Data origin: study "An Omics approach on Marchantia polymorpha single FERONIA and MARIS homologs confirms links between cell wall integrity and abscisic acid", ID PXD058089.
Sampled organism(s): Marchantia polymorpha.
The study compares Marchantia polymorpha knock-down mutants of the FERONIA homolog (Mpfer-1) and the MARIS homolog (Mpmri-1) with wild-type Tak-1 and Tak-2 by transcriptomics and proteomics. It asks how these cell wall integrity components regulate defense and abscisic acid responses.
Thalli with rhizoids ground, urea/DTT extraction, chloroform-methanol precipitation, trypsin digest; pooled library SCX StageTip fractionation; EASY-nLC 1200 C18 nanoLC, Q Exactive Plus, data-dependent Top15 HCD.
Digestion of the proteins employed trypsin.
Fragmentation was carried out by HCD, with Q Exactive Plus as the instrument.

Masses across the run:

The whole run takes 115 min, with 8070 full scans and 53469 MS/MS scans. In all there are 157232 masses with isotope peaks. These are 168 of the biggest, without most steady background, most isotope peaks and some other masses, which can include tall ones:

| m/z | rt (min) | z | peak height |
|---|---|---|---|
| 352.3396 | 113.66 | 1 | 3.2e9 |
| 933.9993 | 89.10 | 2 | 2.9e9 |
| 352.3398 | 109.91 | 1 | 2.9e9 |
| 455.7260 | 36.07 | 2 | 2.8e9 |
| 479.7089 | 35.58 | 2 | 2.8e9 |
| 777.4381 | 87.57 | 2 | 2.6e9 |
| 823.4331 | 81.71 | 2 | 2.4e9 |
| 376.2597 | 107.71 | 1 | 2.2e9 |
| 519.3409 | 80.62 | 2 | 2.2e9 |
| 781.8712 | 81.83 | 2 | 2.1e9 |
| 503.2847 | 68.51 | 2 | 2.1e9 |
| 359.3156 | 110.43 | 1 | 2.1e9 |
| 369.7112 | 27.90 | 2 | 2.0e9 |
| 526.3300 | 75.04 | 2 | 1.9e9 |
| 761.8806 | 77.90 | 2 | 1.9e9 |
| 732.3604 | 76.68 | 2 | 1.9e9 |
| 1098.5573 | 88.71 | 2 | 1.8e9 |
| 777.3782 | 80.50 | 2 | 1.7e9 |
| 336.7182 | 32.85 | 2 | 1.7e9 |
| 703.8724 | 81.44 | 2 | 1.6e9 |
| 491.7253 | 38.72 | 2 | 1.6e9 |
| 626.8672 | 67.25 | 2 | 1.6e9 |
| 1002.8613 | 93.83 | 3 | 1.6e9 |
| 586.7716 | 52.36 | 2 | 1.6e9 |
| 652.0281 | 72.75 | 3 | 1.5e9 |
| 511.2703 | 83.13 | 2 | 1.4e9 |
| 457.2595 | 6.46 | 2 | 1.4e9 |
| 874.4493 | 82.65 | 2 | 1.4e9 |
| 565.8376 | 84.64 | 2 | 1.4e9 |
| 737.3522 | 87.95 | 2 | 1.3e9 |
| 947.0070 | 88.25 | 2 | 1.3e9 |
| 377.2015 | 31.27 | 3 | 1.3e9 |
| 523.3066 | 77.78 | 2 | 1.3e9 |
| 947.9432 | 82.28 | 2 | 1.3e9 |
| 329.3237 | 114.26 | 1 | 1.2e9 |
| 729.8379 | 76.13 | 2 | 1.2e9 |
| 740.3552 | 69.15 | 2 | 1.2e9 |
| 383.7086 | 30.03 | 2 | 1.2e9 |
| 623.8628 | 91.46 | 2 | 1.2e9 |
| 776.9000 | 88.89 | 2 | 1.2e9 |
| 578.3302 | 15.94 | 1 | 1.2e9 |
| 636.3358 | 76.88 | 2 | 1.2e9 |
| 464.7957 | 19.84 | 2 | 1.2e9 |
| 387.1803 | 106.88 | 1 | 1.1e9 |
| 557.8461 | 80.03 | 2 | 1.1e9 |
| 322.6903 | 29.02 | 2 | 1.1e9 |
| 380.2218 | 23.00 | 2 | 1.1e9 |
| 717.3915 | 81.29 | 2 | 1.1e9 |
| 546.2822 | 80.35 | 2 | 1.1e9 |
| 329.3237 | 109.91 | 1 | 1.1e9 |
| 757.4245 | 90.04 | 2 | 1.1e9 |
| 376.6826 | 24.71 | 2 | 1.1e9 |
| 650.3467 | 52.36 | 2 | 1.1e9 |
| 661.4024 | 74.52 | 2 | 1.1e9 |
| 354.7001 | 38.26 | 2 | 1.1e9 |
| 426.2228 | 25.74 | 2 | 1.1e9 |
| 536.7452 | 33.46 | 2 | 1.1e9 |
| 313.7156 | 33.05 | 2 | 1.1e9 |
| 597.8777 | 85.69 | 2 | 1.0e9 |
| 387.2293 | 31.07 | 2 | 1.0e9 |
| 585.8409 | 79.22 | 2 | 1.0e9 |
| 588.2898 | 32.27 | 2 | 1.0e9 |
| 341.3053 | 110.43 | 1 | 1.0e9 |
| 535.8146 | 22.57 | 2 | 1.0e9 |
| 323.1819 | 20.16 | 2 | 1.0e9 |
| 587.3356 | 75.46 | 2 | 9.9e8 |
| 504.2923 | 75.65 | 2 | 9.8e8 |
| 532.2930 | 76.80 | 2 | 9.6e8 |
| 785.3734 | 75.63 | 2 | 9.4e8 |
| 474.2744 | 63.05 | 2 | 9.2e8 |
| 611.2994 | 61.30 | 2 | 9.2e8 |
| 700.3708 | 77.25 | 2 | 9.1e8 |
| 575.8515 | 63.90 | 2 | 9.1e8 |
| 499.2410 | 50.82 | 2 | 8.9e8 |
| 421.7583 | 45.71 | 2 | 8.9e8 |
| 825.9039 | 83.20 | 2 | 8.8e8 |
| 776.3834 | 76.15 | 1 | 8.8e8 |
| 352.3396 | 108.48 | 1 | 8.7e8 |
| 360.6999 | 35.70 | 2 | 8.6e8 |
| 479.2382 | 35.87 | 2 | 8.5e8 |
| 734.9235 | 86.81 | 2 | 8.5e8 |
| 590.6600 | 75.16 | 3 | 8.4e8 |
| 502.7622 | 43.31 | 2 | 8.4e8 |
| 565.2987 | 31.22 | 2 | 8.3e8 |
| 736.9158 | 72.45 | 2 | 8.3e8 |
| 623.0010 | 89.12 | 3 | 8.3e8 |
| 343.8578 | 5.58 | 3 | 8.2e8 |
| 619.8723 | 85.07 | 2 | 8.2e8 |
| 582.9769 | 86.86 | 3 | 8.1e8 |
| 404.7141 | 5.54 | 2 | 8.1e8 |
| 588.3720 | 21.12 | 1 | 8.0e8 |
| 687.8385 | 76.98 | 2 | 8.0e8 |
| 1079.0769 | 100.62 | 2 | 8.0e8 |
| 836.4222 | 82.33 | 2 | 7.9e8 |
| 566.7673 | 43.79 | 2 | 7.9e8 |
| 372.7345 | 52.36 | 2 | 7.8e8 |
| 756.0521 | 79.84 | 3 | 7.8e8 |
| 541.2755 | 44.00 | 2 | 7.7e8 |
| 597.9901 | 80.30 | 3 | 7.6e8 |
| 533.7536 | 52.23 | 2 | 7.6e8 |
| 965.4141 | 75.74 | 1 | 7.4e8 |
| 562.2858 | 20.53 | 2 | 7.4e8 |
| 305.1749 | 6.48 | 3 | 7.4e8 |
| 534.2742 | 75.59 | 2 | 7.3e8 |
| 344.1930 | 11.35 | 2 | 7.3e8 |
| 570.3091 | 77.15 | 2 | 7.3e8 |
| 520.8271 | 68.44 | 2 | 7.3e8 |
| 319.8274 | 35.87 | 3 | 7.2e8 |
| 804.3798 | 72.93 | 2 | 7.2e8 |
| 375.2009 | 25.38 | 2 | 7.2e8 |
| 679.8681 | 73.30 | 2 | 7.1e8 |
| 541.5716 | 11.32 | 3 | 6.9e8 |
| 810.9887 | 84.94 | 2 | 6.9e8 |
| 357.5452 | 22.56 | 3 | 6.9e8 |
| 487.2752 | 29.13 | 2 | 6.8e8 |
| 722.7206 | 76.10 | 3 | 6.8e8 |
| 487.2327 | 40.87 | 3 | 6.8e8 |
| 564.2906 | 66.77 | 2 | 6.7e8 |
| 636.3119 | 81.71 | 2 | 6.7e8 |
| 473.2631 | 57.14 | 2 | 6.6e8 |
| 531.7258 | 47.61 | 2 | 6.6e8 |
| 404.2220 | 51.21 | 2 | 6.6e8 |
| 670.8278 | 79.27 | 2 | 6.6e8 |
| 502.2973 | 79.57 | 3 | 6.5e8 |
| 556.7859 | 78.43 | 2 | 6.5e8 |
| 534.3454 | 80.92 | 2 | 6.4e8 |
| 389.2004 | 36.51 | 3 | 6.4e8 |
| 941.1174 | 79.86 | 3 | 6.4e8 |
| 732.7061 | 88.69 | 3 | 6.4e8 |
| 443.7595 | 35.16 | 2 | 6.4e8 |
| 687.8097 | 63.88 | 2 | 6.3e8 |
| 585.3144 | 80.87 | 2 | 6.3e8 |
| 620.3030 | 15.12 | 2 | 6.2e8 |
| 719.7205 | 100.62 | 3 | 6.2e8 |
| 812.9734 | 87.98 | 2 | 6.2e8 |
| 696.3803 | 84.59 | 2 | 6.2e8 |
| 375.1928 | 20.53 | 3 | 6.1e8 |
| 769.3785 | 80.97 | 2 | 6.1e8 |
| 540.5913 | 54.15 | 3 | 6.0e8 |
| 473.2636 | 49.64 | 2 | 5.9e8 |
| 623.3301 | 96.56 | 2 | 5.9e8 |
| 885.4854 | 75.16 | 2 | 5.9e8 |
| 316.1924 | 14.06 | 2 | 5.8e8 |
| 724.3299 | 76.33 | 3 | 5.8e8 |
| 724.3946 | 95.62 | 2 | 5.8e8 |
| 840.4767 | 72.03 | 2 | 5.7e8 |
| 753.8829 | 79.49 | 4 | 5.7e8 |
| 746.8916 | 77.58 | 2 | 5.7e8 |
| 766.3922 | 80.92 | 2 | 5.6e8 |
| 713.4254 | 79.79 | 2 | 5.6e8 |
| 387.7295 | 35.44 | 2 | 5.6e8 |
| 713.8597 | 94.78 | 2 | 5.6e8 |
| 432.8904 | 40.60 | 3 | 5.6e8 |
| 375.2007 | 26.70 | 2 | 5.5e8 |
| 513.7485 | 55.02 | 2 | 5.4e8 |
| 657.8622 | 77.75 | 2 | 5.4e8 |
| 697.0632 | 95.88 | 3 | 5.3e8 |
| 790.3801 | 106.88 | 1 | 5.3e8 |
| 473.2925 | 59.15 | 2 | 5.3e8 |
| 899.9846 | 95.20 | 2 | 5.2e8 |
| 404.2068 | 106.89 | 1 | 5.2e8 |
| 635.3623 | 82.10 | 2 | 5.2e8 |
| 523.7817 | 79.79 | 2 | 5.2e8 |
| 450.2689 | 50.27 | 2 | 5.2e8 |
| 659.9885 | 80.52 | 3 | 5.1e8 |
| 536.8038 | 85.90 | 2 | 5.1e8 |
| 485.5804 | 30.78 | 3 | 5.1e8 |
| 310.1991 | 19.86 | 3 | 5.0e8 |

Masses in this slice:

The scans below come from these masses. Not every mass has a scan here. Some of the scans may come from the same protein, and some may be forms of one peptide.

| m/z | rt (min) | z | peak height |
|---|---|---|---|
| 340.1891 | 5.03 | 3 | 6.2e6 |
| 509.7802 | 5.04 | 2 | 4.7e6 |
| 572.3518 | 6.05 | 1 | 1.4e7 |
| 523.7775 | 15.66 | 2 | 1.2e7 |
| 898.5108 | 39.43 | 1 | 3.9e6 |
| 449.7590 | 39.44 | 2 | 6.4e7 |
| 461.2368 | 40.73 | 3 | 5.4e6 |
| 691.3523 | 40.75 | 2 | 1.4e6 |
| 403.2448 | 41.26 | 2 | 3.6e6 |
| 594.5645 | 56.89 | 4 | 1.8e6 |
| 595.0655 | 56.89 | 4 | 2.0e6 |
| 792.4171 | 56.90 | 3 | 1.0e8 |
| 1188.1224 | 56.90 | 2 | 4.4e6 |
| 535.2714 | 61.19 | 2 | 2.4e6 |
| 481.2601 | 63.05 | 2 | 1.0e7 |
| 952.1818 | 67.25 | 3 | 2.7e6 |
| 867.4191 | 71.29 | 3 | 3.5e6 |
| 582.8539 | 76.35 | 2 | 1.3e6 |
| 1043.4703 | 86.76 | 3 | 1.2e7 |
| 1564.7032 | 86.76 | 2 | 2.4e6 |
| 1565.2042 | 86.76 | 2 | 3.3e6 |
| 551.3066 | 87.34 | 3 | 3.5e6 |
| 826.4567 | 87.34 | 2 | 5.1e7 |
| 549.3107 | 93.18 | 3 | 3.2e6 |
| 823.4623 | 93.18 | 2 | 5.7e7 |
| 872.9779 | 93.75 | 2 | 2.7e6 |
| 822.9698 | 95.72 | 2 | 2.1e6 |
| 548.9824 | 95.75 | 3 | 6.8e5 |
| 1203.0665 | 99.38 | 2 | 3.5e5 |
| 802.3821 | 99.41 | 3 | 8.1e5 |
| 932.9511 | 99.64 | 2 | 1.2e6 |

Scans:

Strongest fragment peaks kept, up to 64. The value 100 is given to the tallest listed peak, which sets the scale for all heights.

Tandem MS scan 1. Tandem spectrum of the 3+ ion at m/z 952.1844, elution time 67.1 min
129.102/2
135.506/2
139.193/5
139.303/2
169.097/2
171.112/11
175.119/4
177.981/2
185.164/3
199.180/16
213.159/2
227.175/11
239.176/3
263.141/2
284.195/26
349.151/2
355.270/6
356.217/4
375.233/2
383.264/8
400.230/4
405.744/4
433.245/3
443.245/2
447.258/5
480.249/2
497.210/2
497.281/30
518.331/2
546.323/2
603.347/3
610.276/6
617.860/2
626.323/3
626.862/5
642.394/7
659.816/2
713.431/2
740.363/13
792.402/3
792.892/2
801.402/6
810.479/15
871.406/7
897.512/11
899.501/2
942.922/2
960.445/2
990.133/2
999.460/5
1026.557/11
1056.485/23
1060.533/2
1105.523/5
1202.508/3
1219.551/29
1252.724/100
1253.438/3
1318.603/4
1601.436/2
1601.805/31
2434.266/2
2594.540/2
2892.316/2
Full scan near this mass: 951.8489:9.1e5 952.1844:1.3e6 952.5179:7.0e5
Putative IDs:
1. KGIEITAPTPTAVPTTTGVGGFERPLSR with an M+1 precursor 40%
2. none of these 60%
Source protein: Pantothenate kinase 2 (Mp_3g24740, A0AAF6B4G1), if the peptide is right
Fragment matches: b2-NH3+ at 169.10, y1+ at 175.12, y3+ at 375.23, b8++ at 405.74, b9-H2O++ at 447.26, b11-H2O++ at 546.32, b6+ at 642.39, b7+ at 713.43, b8+ at 810.48

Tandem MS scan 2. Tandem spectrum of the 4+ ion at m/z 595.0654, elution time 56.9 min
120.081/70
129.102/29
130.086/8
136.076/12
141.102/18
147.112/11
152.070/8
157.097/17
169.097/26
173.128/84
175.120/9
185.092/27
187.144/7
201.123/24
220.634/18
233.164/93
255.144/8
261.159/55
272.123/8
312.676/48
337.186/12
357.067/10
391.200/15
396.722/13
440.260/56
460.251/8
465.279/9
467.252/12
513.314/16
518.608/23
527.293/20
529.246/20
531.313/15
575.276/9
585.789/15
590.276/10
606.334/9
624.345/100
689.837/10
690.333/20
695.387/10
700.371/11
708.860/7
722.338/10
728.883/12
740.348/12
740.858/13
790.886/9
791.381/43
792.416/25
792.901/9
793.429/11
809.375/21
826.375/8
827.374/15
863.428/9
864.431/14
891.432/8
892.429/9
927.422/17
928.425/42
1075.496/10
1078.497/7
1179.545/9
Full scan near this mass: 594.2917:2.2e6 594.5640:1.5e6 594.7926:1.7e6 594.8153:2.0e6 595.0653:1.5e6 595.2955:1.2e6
Putative IDs:
1. FLADNQTTVEKPAPAPAPSPAPR with an M+2 precursor 85%
2. none of these 15%
Source protein: Uridine 5'-monophosphate synthase (AXG93_977s1020, A0A176WBH2)
Fragment matches: imm(F) at 120.08, internal PA-CO at 141.10, internal PS-CO at 157.10, internal PA at 169.10, internal TV-CO at 173.13, y1+ at 175.12, internal PS at 185.09, internal TV at 201.12, y4++ at 220.63, a2+ at 233.16, y2-NH3+ at 255.14, b2+ at 261.16, y6++ at 312.68, internal PAPA at 337.19, y8++ at 396.72, y4+ at 440.26, y5+ at 527.29, y6-H2O+ at 606.33, y6+ at 624.35, y7+ at 695.39, b15++ at 792.42, y16++ at 793.43

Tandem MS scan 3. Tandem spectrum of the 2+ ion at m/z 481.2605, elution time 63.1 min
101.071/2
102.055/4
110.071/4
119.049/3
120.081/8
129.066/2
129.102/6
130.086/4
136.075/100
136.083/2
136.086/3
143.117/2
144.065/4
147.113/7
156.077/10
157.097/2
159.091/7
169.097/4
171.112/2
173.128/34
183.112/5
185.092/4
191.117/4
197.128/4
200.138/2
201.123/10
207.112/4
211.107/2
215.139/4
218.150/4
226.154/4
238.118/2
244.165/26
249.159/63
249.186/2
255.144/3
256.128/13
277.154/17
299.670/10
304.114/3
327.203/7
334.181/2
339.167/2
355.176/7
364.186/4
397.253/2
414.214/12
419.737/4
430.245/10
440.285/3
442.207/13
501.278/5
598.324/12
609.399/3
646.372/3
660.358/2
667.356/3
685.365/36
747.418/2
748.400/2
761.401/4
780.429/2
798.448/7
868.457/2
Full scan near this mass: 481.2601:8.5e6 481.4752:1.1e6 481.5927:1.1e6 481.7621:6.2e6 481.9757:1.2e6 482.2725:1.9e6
Putative IDs:
1. YLSPAWPK 99%
Source protein: GDSL esterase/lipase (AXG93_1504s1270, A0A176VNT9)
Fragment matches: y1-H2O+ at 129.10, y1-NH3+ at 130.09, imm(Y) at 136.08, y1+ at 147.11, internal SP-CO at 157.10, imm(W) at 159.09, internal PA at 169.10, internal LS-CO at 173.13, internal LS-H2O at 183.11, internal SP at 185.09, internal LS at 201.12, y2-H2O+ at 226.15, internal SPA-H2O at 238.12, y2+ at 244.17, a2+ at 249.16, internal SPA at 256.13, b2+ at 277.15, y5++ at 299.67, y6-H2O++ at 334.18, internal PAW at 355.18, b3+ at 364.19, y3+ at 430.25, internal SPAW at 442.21, y4+ at 501.28, y6-H2O+ at 667.36, y6+ at 685.37, y7+ at 798.45

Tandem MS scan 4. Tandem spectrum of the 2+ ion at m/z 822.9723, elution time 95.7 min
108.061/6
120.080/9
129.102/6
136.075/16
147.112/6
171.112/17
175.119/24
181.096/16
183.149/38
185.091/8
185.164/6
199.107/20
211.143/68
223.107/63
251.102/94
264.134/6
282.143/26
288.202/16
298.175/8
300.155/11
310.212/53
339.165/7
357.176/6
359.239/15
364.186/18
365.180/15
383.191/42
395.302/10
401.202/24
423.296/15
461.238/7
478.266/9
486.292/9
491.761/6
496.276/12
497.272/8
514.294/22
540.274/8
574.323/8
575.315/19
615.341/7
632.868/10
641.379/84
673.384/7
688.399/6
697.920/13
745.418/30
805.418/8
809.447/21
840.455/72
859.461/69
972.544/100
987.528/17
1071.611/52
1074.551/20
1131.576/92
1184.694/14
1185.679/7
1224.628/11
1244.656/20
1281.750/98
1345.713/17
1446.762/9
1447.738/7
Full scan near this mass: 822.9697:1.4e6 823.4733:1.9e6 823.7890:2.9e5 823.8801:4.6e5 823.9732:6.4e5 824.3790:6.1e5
Putative IDs:
1. SYLPLVINGITDAIR 99%
Source protein: GDSL esterase/lipase (AXG93_1504s1270, A0A176VNT9)
Fragment matches: imm(Y) at 136.08, internal GI at 171.11, y1+ at 175.12, internal LP-CO at 183.15, internal LP at 211.14, a2+ at 223.11, b2+ at 251.10, y2+ at 288.20, internal DAI at 300.16, internal PLV at 310.21, y3+ at 359.24, b3+ at 364.19, internal ITDA at 401.20, internal LPLV at 423.30, b4+ at 461.24, y9-NH3++ at 478.27, b5+ at 574.32, y5+ at 575.32, y12-NH3++ at 632.87, y12++ at 641.38, b6+ at 673.38, y6+ at 688.40, y13++ at 697.92, y7+ at 745.42, y8+ at 859.46, y9+ at 972.54, y10+ at 1071.61, y11+ at 1184.69, y12+ at 1281.75

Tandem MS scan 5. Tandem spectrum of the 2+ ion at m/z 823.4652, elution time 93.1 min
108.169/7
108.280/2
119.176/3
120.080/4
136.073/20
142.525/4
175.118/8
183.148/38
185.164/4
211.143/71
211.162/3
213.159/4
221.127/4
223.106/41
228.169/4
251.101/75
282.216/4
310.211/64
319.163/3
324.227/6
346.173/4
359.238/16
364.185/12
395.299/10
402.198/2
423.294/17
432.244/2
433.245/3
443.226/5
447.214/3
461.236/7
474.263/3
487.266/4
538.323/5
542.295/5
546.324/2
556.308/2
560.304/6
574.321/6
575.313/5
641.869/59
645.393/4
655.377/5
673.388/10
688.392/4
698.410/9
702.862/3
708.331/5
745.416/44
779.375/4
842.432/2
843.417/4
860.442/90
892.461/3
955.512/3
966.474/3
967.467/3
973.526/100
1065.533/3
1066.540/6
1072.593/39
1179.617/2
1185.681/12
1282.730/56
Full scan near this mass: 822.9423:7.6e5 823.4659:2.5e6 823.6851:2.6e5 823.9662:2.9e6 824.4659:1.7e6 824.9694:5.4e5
Against scan 4, the neutral mass is about 0.99 Da heavier. The peaks in common include that scan's b4+, b5+, b6+, y1+, y3+, y5+, y6+ and y7+. Moved by the same mass: that scan's y8+ to 860.44, y9+ to 973.53, y10+ to 1072.59, y11+ to 1185.68, y12+ to 1282.73.
Putative IDs:
1. SYLPLVIN[Deamidated]GITDAIR 99%
Source protein: GDSL esterase/lipase (AXG93_1504s1270, A0A176VNT9)
Fragment matches: imm(Y) at 136.07, y1+ at 175.12, internal LP-CO at 183.15, internal LV-CO at 185.16, internal LP at 211.14, internal LV at 213.16, a2+ at 223.11, b2+ at 251.10, internal PLV at 310.21, internal LPL at 324.23, b3-H2O+ at 346.17, y3+ at 359.24, b3+ at 364.19, internal LPLV at 423.29, a4+ at 433.25, b4-H2O+ at 443.23, b4+ at 461.24, y4+ at 474.26, y9++ at 487.27, internal PLVIN[Deamidated] at 538.32, a5+ at 546.32, b5-H2O+ at 556.31, b5+ at 574.32, y5+ at 575.31, y12++ at 641.87, a6+ at 645.39, b6-H2O+ at 655.38, b6+ at 673.39, y6+ at 688.39, y13++ at 698.41, y7+ at 745.42, y8-H2O+ at 842.43, y8-NH3+ at 843.42, y8+ at 860.44, y9-H2O+ at 955.51, y9+ at 973.53, y10+ at 1072.59, y11+ at 1185.68, y12+ at 1282.73

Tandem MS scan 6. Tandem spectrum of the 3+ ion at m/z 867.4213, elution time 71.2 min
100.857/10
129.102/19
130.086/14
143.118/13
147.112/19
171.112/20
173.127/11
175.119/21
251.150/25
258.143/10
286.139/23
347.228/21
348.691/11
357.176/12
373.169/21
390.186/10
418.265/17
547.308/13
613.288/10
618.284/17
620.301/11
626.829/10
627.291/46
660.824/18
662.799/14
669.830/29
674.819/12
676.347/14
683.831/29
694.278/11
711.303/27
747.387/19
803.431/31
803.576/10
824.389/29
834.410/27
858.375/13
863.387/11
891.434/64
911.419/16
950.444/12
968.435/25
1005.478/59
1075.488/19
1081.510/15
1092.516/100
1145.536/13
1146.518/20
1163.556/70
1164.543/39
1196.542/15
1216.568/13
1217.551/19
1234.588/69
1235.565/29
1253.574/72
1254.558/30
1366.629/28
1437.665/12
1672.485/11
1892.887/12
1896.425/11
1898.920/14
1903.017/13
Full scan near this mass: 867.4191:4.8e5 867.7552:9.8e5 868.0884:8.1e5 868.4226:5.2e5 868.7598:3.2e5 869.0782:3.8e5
Putative IDs:
1. LHSNSGDLSGLDGLAASNGSAEEATVK 99%
Source protein: Pantothenate kinase 2 (Mp_3g24740, A0AAF6B4G1)
Fragment matches: y1-H2O+ at 129.10, y1-NH3+ at 130.09, internal GL-CO at 143.12, y1+ at 147.11, internal GL at 171.11, b2+ at 251.15, internal LSG at 258.14, internal GDL at 286.14, y3+ at 347.23, internal DGLA at 357.18, internal SGDL at 373.17, y4+ at 418.27, y5+ at 547.31, b13-H2O++ at 618.28, b13++ at 627.29, b14-H2O++ at 674.82, y6+ at 676.35, b14++ at 683.83, b7-NH3+ at 694.28, b7+ at 711.30, y7+ at 747.39, b8+ at 824.39, y8+ at 834.41, y9+ at 891.43, b9+ at 911.42, b10+ at 968.44, y10+ at 1005.48, y11-NH3+ at 1075.49, y11+ at 1092.52, y12-H2O+ at 1145.54, y12-NH3+ at 1146.52, y12+ at 1163.56, b12+ at 1196.54, y13-H2O+ at 1216.57, y13-NH3+ at 1217.55, y13+ at 1234.59, b13-H2O+ at 1235.57, b13+ at 1253.57

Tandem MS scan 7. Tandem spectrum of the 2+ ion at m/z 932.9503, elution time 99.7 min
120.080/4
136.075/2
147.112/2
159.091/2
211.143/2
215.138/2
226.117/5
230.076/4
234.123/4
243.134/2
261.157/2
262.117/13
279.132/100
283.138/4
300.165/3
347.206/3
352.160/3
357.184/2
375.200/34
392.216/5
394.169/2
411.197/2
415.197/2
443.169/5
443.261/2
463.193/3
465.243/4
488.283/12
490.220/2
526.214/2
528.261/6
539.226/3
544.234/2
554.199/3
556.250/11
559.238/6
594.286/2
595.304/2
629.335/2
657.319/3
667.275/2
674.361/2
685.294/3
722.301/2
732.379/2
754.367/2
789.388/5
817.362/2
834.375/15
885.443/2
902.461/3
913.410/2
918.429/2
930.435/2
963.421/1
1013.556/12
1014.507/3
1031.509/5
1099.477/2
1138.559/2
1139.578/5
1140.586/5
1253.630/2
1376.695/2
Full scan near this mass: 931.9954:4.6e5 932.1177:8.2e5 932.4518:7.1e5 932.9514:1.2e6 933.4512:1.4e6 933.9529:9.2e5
Putative IDs:
1. NFLIWDIEPQGC[Carbamidomethyl]LPY 99%
Source protein: GDSL esterase/lipase (AXG93_1504s1270, A0A176VNT9)
Fragment matches: imm(F) at 120.08, imm(Y) at 136.08, imm(W) at 159.09, internal LP at 211.14, internal IE-CO at 215.14, internal PQ at 226.12, a2+ at 234.12, internal IE at 243.13, internal FL at 261.16, b2+ at 262.12, y2+ at 279.13, internal PQG at 283.14, a3+ at 347.21, b3+ at 375.20, y3+ at 392.22, internal IWD at 415.20, internal PQGC[Carbamidomethyl] at 443.17, b4+ at 488.28, internal WDIE at 544.23, internal PQGC[Carbamidomethyl]L at 556.25, b5+ at 674.36, b6+ at 789.39, y7+ at 834.38, b7-NH3+ at 885.44, y8+ at 963.42, b8+ at 1031.51

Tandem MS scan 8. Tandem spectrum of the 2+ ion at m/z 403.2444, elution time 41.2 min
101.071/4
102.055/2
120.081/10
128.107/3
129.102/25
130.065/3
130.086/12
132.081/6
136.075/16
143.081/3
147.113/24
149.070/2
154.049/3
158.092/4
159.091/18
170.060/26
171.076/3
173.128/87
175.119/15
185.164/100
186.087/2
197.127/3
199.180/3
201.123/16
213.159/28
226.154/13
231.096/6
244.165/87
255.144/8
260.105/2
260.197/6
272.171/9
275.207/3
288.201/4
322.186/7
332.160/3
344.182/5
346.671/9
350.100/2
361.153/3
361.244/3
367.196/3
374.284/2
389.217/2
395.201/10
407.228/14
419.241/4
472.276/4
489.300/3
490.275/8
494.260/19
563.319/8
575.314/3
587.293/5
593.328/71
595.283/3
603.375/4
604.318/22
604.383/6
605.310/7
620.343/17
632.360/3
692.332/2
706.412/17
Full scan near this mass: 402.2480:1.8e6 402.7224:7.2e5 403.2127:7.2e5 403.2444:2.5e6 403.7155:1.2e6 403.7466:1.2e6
Putative IDs:
1. VIVSYPK 95%
Source protein: Uridine 5'-monophosphate synthase (AXG93_977s1020, A0A176WBH2)
Fragment matches: y1-H2O+ at 129.10, y1-NH3+ at 130.09, imm(Y) at 136.08, y1+ at 147.11, a2+ at 185.16, b2+ at 213.16, y2-H2O+ at 226.15, y2+ at 244.17, y3-H2O+ at 389.22, y3+ at 407.23, y4+ at 494.26, y5-H2O+ at 575.31, y5+ at 593.33, y6+ at 706.41

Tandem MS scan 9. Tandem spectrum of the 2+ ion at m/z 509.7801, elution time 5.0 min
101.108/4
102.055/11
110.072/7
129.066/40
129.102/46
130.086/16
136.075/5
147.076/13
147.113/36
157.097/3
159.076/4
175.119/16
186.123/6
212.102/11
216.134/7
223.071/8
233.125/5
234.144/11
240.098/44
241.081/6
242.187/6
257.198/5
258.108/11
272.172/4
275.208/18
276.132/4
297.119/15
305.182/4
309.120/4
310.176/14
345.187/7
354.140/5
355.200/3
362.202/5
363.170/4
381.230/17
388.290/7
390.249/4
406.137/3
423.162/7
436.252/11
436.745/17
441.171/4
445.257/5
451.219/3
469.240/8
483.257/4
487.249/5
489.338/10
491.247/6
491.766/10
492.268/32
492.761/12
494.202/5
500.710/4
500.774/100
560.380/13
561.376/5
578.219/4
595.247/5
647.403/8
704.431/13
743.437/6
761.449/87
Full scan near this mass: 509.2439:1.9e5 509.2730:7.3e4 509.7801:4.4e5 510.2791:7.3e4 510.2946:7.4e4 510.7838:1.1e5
Putative IDs:
1. EQGGSATLKK 99%
Source protein: Uridine 5'-monophosphate synthase (AXG93_977s1020, A0A176WBH2)
Fragment matches: imm(K) at 101.11, a1+ at 102.06, y1-H2O+ at 129.10, y1-NH3+ at 130.09, y1+ at 147.11, internal SA at 159.08, b2-H2O+ at 240.10, b2-NH3+ at 241.08, internal LK at 242.19, y2-H2O+ at 257.20, b2+ at 258.11, y2+ at 275.21, b3-H2O+ at 297.12, b4-H2O+ at 354.14, y8++ at 381.23, y3+ at 388.29, y9-H2O++ at 436.25, y9-NH3++ at 436.75, b5-H2O+ at 441.17, y9++ at 445.26, y4+ at 489.34, parent-H2O++ at 500.77, y5+ at 560.38, y6+ at 647.40, y7+ at 704.43, y8-H2O+ at 743.44, y8+ at 761.45

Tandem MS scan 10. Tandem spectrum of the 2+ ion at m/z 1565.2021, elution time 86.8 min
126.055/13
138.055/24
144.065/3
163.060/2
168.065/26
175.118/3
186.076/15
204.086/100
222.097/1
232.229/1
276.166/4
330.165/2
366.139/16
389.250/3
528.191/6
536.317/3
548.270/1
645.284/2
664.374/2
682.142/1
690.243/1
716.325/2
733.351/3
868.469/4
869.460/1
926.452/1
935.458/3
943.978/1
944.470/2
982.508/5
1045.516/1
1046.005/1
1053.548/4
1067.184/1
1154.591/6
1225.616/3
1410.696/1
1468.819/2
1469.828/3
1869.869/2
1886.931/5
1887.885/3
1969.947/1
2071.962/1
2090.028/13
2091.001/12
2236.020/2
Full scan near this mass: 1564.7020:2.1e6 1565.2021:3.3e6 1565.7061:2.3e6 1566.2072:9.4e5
Putative IDs:
1. TDLFANATANGFQFITR carrying about 1241 Da of N-glycan of unsettled composition, taking the precursor as the M+1 isotope peak 90%
Source protein: GDSL esterase/lipase (AXG93_1504s1270, A0A176VNT9)
Fragment matches: ox HexNAc fragment at 138.06, ox HexNAc fragment at 144.07, ox HexNAc-2H2O at 168.07, y1+ at 175.12, ox HexNAc-H2O at 186.08, ox HexNAc at 204.09, y2+ at 276.17, b3+ at 330.17, ox HexHexNAc at 366.14, y3+ at 389.25, ox Hex2HexNAc at 528.19, y4+ at 536.32, b5+ at 548.27, b6-NH3+ at 645.28, y5+ at 664.37, b7-NH3+ at 716.33, b7+ at 733.35, y7+ at 868.47, Y0++ at 943.98, y8+ at 982.51, Y1++ at 1045.52, y9+ at 1053.55, y10+ at 1154.59, y13+ at 1410.70, Y0+ at 1886.93, Y1+ at 2090.03

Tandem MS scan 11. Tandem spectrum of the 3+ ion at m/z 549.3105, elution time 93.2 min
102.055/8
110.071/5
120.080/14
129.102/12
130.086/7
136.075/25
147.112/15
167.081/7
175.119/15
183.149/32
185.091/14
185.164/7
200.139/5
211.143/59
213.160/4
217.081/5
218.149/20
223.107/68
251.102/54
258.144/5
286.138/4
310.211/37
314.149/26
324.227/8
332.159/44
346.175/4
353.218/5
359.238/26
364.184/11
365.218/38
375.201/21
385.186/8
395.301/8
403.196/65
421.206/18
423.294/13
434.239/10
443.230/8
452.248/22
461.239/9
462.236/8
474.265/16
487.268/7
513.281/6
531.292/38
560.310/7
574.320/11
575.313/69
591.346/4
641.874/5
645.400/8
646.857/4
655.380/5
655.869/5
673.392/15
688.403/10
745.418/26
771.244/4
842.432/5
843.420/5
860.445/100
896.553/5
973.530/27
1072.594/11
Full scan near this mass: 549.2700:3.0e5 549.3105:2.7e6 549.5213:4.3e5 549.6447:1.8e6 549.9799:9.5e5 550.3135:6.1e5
The same neutral mass as scan 5, in a different charge state and at about the same time. Recurring here: scan 5's y5+, y6+, y7+, y8+, y9+, y9++, y10+ and y12++.
Putative IDs:
1. SYLPLVIN[Deamidated]GITDAIR 99%
Source protein: GDSL esterase/lipase (AXG93_1504s1270, A0A176VNT9)
Fragment matches: imm(Y) at 136.08, y1+ at 175.12, internal LP-CO at 183.15, internal LV-CO at 185.16, internal LP at 211.14, internal LV at 213.16, internal TD at 217.08, a2+ at 223.11, b2+ at 251.10, internal IN[Deamidated]G at 286.14, internal PLV at 310.21, internal LPL at 324.23, b3-H2O+ at 346.18, y3+ at 359.24, b3+ at 364.18, internal LPLV at 423.29, b4-H2O+ at 443.23, b4+ at 461.24, y4+ at 474.27, y9++ at 487.27, b5+ at 574.32, y5+ at 575.31, y12++ at 641.87, a6+ at 645.40, b6-H2O+ at 655.38, b6+ at 673.39, y6+ at 688.40, y7+ at 745.42, y8-H2O+ at 842.43, y8-NH3+ at 843.42, y8+ at 860.45, y9+ at 973.53, y10+ at 1072.59

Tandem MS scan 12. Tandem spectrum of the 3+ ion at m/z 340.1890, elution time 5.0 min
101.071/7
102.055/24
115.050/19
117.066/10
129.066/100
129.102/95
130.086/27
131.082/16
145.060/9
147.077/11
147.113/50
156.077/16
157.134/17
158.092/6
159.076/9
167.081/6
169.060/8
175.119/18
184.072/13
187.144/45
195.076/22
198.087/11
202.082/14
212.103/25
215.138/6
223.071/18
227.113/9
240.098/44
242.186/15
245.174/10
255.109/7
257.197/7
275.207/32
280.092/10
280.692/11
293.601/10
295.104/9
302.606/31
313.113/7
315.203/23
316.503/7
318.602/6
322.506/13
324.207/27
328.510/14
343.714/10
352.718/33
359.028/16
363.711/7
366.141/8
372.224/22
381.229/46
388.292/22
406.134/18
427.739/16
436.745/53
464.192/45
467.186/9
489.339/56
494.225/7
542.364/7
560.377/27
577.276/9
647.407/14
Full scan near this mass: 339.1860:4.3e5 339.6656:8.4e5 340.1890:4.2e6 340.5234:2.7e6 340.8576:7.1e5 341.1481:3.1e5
The same neutral mass as scan 9, at another charge and at about the same time. Shared peaks include scan 9's y1+, y2+, y3+, y4+, y5+, y6+ and y8++.
Putative IDs:
1. EQGGSATLKK 99%
Source protein: Uridine 5'-monophosphate synthase (AXG93_977s1020, A0A176WBH2)
Fragment matches: imm(Q) at 101.07, a1+ at 102.06, internal GG at 115.05, internal GS-CO at 117.07, y1-H2O+ at 129.10, y1-NH3+ at 130.09, internal SA-CO at 131.08, internal GS at 145.06, y1+ at 147.11, internal SA at 159.08, internal GGS-H2O at 184.07, internal TL-CO at 187.14, internal GGS at 202.08, internal TL at 215.14, b2-H2O+ at 240.10, internal LK at 242.19, y4++ at 245.17, y2-H2O+ at 257.20, y2+ at 275.21, y5++ at 280.69, y6-H2O++ at 315.20, y6++ at 324.21, y7-H2O++ at 343.71, y7++ at 352.72, y8-H2O++ at 372.22, y8++ at 381.23, y3+ at 388.29, y9-NH3++ at 436.75, y4+ at 489.34, y5-H2O+ at 542.36, y5+ at 560.38, y6+ at 647.41

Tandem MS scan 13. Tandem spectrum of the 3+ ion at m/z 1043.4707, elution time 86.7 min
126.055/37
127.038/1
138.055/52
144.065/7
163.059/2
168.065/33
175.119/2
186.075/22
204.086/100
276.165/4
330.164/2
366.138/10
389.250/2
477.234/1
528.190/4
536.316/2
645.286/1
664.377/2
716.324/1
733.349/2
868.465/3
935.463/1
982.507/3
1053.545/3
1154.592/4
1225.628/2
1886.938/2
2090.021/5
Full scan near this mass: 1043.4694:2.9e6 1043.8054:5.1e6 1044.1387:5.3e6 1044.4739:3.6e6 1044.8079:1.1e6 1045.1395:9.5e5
Putative IDs:
1. TDLFANATANGFQFITR, glycosylated (about 1241 Da of glycan, composition uncertain) 90%
Source protein: GDSL esterase/lipase (AXG93_1504s1270, A0A176VNT9)
Fragment matches: ox HexNAc fragment at 138.06, ox HexNAc fragment at 144.07, ox HexNAc-2H2O at 168.07, y1+ at 175.12, ox HexNAc-H2O at 186.08, ox HexNAc at 204.09, y2+ at 276.17, b3+ at 330.16, ox HexHexNAc at 366.14, y3+ at 389.25, b4+ at 477.23, ox Hex2HexNAc at 528.19, y4+ at 536.32, b6-NH3+ at 645.29, y5+ at 664.38, b7-NH3+ at 716.32, b7+ at 733.35, y7+ at 868.47, y8+ at 982.51, y9+ at 1053.55, y10+ at 1154.59, y11+ at 1225.63, Y0+ at 1886.94, Y1+ at 2090.02

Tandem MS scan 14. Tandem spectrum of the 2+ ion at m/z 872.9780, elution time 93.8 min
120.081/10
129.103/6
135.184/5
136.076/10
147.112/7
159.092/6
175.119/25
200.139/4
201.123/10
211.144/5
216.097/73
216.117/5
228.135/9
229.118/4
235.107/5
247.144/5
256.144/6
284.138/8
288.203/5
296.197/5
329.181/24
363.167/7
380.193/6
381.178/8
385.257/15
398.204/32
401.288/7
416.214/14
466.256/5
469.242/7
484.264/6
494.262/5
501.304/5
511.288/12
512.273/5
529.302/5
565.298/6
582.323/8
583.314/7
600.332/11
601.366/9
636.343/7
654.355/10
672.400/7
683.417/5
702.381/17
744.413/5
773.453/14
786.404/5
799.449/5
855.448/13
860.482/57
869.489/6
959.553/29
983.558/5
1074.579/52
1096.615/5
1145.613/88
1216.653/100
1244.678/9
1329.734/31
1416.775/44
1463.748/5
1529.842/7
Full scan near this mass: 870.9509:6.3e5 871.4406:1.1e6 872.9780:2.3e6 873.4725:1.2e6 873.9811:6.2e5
Putative IDs:
1. TNLSLAADVSTAAELLR 99%
Source protein: Uridine 5'-monophosphate synthase (AXG93_977s1020, A0A176WBH2)
Fragment matches: y1+ at 175.12, internal NL-CO at 200.14, internal LS at 201.12, b2+ at 216.10, internal NL at 228.14, y2+ at 288.20, b3+ at 329.18, b4-H2O+ at 398.20, y3+ at 401.29, b4+ at 416.21, a5+ at 501.30, b5-H2O+ at 511.29, b5-NH3+ at 512.27, b5+ at 529.30, b6-H2O+ at 582.32, b6-NH3+ at 583.31, b6+ at 600.33, y5+ at 601.37, y6+ at 672.40, y7+ at 773.45, b8+ at 786.40, y8+ at 860.48, y9+ at 959.55, y10+ at 1074.58, y11+ at 1145.61, y12+ at 1216.65, y13+ at 1329.73, y14+ at 1416.78, y15+ at 1529.84

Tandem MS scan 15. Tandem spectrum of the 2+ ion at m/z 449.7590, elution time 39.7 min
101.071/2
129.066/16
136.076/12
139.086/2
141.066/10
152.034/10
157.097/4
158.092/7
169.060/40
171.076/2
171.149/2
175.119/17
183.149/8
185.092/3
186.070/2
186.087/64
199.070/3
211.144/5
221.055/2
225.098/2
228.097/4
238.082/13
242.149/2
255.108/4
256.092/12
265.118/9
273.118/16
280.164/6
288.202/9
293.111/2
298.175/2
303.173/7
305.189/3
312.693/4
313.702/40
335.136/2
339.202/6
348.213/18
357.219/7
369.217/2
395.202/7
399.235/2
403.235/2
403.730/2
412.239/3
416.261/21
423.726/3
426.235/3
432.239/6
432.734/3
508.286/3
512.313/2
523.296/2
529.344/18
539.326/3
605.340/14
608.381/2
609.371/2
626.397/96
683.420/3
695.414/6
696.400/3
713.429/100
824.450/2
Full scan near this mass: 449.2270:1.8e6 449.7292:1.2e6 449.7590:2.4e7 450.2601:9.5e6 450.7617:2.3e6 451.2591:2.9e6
Putative IDs:
1. GQSPLQIR 99%
Source protein: GDSL esterase/lipase (AXG93_1504s1270, A0A176VNT9)
Fragment matches: imm(Q) at 101.07, internal SP-CO at 157.10, a2+ at 158.09, b2-NH3+ at 169.06, y1+ at 175.12, internal PL-CO at 183.15, internal SP at 185.09, b2+ at 186.09, internal PL at 211.14, internal LQ at 242.15, b3-H2O+ at 255.11, b3-NH3+ at 256.09, b3+ at 273.12, internal SPL-H2O at 280.16, y2+ at 288.20, internal SPL at 298.18, y5-NH3++ at 305.19, y5++ at 313.70, internal PLQ at 339.20, y6-H2O++ at 348.21, y6++ at 357.22, y3-NH3+ at 399.24, y7-H2O++ at 412.24, y3+ at 416.26, internal QSPL at 426.24, y4-NH3+ at 512.31, y4+ at 529.34, y5-NH3+ at 609.37, y5+ at 626.40, y6-H2O+ at 695.41, y6-NH3+ at 696.40, y6+ at 713.43

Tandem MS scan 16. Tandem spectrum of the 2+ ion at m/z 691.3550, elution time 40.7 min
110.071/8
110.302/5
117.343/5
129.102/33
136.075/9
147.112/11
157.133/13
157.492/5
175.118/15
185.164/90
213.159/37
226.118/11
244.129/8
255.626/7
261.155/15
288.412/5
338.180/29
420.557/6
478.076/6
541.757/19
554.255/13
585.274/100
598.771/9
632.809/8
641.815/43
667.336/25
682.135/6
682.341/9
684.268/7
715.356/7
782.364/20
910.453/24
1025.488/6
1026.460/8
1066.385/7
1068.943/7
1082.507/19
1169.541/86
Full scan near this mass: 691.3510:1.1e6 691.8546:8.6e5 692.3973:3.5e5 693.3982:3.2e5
Putative IDs:
1. VISGDKDLSEYR 99%
Source protein: Pantothenate kinase 2 (Mp_3g24740, A0AAF6B4G1)
Fragment matches: imm(Y) at 136.08, y1+ at 175.12, a2+ at 185.16, b2+ at 213.16, internal DK at 244.13, y2+ at 338.18, y9++ at 541.76, y4+ at 554.26, y10++ at 585.27, y11-H2O++ at 632.81, y11++ at 641.82, y5+ at 667.34, parent-H2O++ at 682.34, b7+ at 715.36, y6+ at 782.36, y7+ at 910.45, y8+ at 1025.49, y9+ at 1082.51, y10+ at 1169.54

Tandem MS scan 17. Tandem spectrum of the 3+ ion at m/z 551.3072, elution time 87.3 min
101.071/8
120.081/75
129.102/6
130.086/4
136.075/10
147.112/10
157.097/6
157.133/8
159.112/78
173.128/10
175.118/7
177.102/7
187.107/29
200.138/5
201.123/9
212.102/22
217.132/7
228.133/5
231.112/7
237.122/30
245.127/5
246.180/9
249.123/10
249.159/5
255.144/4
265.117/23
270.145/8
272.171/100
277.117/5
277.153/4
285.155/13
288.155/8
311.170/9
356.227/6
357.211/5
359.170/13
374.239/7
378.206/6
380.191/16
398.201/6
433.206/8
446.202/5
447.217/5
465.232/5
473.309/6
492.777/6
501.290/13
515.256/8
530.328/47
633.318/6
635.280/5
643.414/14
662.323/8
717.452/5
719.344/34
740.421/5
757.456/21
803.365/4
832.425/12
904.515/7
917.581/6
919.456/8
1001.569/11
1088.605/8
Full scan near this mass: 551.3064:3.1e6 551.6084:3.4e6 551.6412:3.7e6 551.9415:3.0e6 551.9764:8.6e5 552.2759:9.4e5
Putative IDs:
1. SVTYLSPFNLGVQVK 99%
Source protein: GDSL esterase/lipase (AXG93_1504s1270, A0A176VNT9)
Fragment matches: imm(Q) at 101.07, imm(F) at 120.08, y1-H2O+ at 129.10, y1-NH3+ at 130.09, imm(Y) at 136.08, y1+ at 147.11, internal GV at 157.10, a2+ at 159.11, internal VT-CO at 173.13, b2+ at 187.11, internal NL-CO at 200.14, internal VT at 201.12, internal PF-CO at 217.13, internal NL at 228.13, internal TY-CO at 237.12, internal PF at 245.13, y2+ at 246.18, internal YL-CO at 249.16, internal TY at 265.12, b3-H2O+ at 270.15, internal YL at 277.15, internal NLG at 285.16, b3+ at 288.16, y3-H2O+ at 356.23, y3-NH3+ at 357.21, internal PFN at 359.17, y3+ at 374.24, b4-H2O+ at 433.21, internal SPFN at 446.20, internal TYLS at 465.23, y4+ at 473.31, y9-NH3++ at 492.78, y9++ at 501.29, y5+ at 530.33, b6-H2O+ at 633.32, y6+ at 643.41, y7-NH3+ at 740.42, y7+ at 757.46, y8+ at 904.52, y9+ at 1001.57, y10+ at 1088.61
Another precursor seems to contribute: EFFPNVSIGFQDPR, 3+, precursor 551.61. Ions: y1+ at 175.12, y2+ at 272.17, b2+ at 277.12, y4+ at 515.26, b5+ at 635.28, y5+ at 662.32, y6+ at 719.34, y7+ at 832.43, y8+ at 919.46

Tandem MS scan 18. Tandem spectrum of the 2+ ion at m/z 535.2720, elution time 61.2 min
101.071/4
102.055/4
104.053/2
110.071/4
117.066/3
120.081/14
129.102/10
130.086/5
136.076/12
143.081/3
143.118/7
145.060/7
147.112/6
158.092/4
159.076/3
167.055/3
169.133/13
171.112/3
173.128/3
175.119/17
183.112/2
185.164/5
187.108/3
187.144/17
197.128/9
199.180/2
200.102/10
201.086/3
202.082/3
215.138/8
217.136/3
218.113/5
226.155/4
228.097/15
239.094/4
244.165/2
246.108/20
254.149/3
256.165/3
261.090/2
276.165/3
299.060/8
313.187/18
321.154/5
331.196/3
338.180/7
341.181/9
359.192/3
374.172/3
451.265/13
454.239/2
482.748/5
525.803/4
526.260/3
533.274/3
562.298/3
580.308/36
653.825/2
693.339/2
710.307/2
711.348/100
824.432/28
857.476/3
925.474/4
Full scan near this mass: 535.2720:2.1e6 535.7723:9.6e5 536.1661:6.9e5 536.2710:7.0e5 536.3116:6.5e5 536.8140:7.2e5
Putative IDs:
1. SGTIMEIYR 99%
Source protein: Pantothenate kinase 2 (Mp_3g24740, A0AAF6B4G1)
Fragment matches: imm(E) at 102.06, imm(M) at 104.05, a2+ at 117.07, imm(Y) at 136.08, b2+ at 145.06, y1-NH3+ at 158.09, internal GT at 159.08, y1+ at 175.12, internal TI-CO at 187.14, internal TI-H2O at 197.13, internal TI at 215.14, a3+ at 218.11, b3-H2O+ at 228.10, b3+ at 246.11, internal ME at 261.09, y2-NH3+ at 321.15, a4+ at 331.20, y2+ at 338.18, b4-H2O+ at 341.18, b4+ at 359.19, internal IME at 374.17, y3+ at 451.27, y7-H2O++ at 454.24, y8-H2O++ at 482.75, parent-H2O++ at 526.26, y4-H2O+ at 562.30, y4+ at 580.31, y5-H2O+ at 693.34, y5+ at 711.35, y6+ at 824.43, y7+ at 925.47

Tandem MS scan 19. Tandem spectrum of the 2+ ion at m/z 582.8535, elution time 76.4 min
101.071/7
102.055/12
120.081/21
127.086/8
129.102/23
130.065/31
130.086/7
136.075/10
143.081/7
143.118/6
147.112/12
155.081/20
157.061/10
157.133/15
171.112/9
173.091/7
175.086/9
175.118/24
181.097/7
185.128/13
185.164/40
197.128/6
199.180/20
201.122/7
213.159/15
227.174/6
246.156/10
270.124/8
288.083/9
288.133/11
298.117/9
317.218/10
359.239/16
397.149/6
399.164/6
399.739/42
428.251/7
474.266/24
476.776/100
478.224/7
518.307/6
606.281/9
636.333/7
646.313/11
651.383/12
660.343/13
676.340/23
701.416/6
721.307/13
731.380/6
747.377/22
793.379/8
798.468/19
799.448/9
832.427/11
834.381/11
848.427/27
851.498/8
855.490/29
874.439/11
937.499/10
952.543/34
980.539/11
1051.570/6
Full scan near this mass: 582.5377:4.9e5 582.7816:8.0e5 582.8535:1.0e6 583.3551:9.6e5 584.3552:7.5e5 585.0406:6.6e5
Putative IDs:
1. VIPGPGIVDGLK 99%
Source protein: Uridine 5'-monophosphate synthase (AXG93_977s1020, A0A176WBH2)
Fragment matches: y1-H2O+ at 129.10, y1-NH3+ at 130.09, y1+ at 147.11, a2+ at 185.16, b2+ at 213.16, y3+ at 317.22, y8++ at 399.74, y9++ at 428.25, y10++ at 476.78, y7+ at 701.42, y8+ at 798.47, y9+ at 855.49, y10+ at 952.54

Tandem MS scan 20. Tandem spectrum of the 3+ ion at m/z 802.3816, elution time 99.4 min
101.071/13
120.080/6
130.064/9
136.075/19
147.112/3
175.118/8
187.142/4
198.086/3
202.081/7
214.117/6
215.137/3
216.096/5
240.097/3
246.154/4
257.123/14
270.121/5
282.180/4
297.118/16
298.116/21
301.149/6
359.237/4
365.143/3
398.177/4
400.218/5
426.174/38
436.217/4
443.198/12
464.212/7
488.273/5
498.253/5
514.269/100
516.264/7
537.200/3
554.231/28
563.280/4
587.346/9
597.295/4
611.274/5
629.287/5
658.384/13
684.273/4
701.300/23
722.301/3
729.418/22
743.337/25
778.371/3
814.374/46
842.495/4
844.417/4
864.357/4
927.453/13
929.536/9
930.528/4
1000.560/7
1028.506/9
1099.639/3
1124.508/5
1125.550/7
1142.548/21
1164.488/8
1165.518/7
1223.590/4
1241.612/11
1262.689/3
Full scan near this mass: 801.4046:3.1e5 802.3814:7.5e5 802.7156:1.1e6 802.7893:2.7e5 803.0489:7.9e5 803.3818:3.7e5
Putative IDs:
1. [Gln->pyro-Glu]-QWQQFYSNVVNTLANDPGNAR 99%
Source protein: GDSL esterase/lipase (AXG93_1504s1270, A0A176VNT9)
Fragment matches: imm(Q) at 101.07, imm(F) at 120.08, imm(Y) at 136.08, y1+ at 175.12, internal TL-CO at 187.14, internal NT-H2O at 198.09, internal SN at 202.08, internal NV at 214.12, internal TL at 215.14, internal NT at 216.10, y2+ at 246.15, internal QQ at 257.12, a2+ at 270.12, b2+ at 298.12, internal SNV at 301.15, internal YSN at 365.14, a3+ at 398.18, internal SNVV at 400.22, b3+ at 426.17, internal WQQ at 443.20, internal YSNV at 464.21, y5+ at 514.27, b4-NH3+ at 537.20, b4+ at 554.23, b5-NH3+ at 684.27, b5+ at 701.30, y7+ at 743.34, y8+ at 814.37, b6+ at 864.36, y9+ at 927.45, y10+ at 1028.51, y11+ at 1142.55, y12+ at 1241.61

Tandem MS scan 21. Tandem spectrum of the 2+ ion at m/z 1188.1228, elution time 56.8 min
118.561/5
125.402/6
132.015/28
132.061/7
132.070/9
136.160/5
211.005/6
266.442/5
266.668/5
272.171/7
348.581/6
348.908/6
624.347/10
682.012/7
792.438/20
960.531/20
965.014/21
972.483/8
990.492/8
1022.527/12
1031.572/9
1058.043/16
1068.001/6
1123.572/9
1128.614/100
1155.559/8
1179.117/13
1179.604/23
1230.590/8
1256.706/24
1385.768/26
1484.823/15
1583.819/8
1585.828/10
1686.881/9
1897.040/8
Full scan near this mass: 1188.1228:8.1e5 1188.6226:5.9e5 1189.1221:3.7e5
Putative IDs:
1. FLADNQTTVEKPAPAPAPSPAPR 99%
Source protein: Uridine 5'-monophosphate synthase (AXG93_977s1020, A0A176WBH2)
Fragment matches: y2+ at 272.17, y6+ at 624.35, y8+ at 792.44, y10+ at 960.53, y19++ at 965.01, b9-H2O+ at 972.48, b9+ at 990.49, y20++ at 1022.53, y11+ at 1031.57, y21++ at 1058.04, y12+ at 1128.61, parent-H2O++ at 1179.12, parent-NH3++ at 1179.60, b11-NH3+ at 1230.59, y13+ at 1256.71, y14+ at 1385.77, y15+ at 1484.82, b15+ at 1583.82

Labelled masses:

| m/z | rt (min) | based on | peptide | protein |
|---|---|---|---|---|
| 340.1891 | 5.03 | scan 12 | EQGGSATLKK | Uridine 5'-monophosphate synthase (A0A176WBH2) |
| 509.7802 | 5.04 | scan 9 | EQGGSATLKK | Uridine 5'-monophosphate synthase (A0A176WBH2) |
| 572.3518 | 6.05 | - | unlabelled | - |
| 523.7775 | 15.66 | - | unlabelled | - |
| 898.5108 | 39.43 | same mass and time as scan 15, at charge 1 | GQSPLQIR | GDSL esterase/lipase (A0A176VNT9) |
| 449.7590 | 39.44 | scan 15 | GQSPLQIR | GDSL esterase/lipase (A0A176VNT9) |
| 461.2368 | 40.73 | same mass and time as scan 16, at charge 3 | VISGDKDLSEYR | Pantothenate kinase 2 (A0AAF6B4G1) |
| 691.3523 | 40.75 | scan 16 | VISGDKDLSEYR | Pantothenate kinase 2 (A0AAF6B4G1) |
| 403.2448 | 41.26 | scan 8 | VIVSYPK | Uridine 5'-monophosphate synthase (A0A176WBH2) |
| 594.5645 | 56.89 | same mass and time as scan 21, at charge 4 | FLADNQTTVEKPAPAPAPSPAPR | Uridine 5'-monophosphate synthase (A0A176WBH2) |
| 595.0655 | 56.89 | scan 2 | FLADNQTTVEKPAPAPAPSPAPR with an M+2 precursor | Uridine 5'-monophosphate synthase (A0A176WBH2) |
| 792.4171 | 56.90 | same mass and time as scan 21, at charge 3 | FLADNQTTVEKPAPAPAPSPAPR | Uridine 5'-monophosphate synthase (A0A176WBH2) |
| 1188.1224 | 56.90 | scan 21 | FLADNQTTVEKPAPAPAPSPAPR | Uridine 5'-monophosphate synthase (A0A176WBH2) |
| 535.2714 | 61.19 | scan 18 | SGTIMEIYR | Pantothenate kinase 2 (A0AAF6B4G1) |
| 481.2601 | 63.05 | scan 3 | YLSPAWPK | GDSL esterase/lipase (A0A176VNT9) |
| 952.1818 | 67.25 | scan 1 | KGIEITAPTPTAVPTTTGVGGFERPLSR with an M+1 precursor (only a guess) | Pantothenate kinase 2 (A0AAF6B4G1), if the peptide is right |
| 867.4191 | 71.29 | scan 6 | LHSNSGDLSGLDGLAASNGSAEEATVK | Pantothenate kinase 2 (A0AAF6B4G1) |
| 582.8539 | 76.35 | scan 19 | VIPGPGIVDGLK | Uridine 5'-monophosphate synthase (A0A176WBH2) |
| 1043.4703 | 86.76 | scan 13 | TDLFANATANGFQFITR, glycosylated (about 1241 Da of glycan, composition uncertain) | GDSL esterase/lipase (A0A176VNT9) |
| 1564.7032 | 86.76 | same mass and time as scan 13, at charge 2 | TDLFANATANGFQFITR plus an N-glycan near 1241 Da; its composition is open | GDSL esterase/lipase (A0A176VNT9) |
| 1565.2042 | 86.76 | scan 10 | TDLFANATANGFQFITR carrying about 1241 Da of N-glycan of unsettled composition, taking the precursor as the M+1 isotope peak | GDSL esterase/lipase (A0A176VNT9) |
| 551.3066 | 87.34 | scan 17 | SVTYLSPFNLGVQVK | GDSL esterase/lipase (A0A176VNT9) |
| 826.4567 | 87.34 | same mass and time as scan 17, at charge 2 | SVTYLSPFNLGVQVK | GDSL esterase/lipase (A0A176VNT9) |
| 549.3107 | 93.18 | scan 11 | SYLPLVIN[Deamidated]GITDAIR | GDSL esterase/lipase (A0A176VNT9) |
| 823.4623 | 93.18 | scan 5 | SYLPLVIN[Deamidated]GITDAIR | GDSL esterase/lipase (A0A176VNT9) |
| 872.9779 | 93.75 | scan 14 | TNLSLAADVSTAAELLR | Uridine 5'-monophosphate synthase (A0A176WBH2) |
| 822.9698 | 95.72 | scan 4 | SYLPLVINGITDAIR | GDSL esterase/lipase (A0A176VNT9) |
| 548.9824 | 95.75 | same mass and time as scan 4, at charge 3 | SYLPLVINGITDAIR | GDSL esterase/lipase (A0A176VNT9) |
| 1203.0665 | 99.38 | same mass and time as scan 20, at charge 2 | [Gln->pyro-Glu]-QWQQFYSNVVNTLANDPGNAR | GDSL esterase/lipase (A0A176VNT9) |
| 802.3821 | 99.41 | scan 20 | [Gln->pyro-Glu]-QWQQFYSNVVNTLANDPGNAR | GDSL esterase/lipase (A0A176VNT9) |
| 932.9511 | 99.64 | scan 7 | NFLIWDIEPQGC[Carbamidomethyl]LPY | GDSL esterase/lipase (A0A176VNT9) |

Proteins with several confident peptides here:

- Scans 2, 8, 9, 12, 14, 19 and 21: 5 peptides of Uridine 5'-monophosphate synthase (AXG93_977s1020, A0A176WBH2). These scans cover residues 39-45, 151-160, 195-217, 245-261 and 337-348 of its 478 residues.
- Scans 3, 4, 5, 7, 10, 11, 13, 15, 17 and 20: 7 peptides of GDSL esterase/lipase (AXG93_1504s1270, A0A176VNT9). These scans cover residues 114-149, 177-199, 208-222, 280-296 and 360-367 of its 377 residues.
- Scans 6, 16 and 18: 3 peptides of Pantothenate kinase 2 (Mp_3g24740, A0AAF6B4G1). These scans cover residues 142-168, 325-336 and 676-684 of its 904 residues. Scan 1 may belong here too.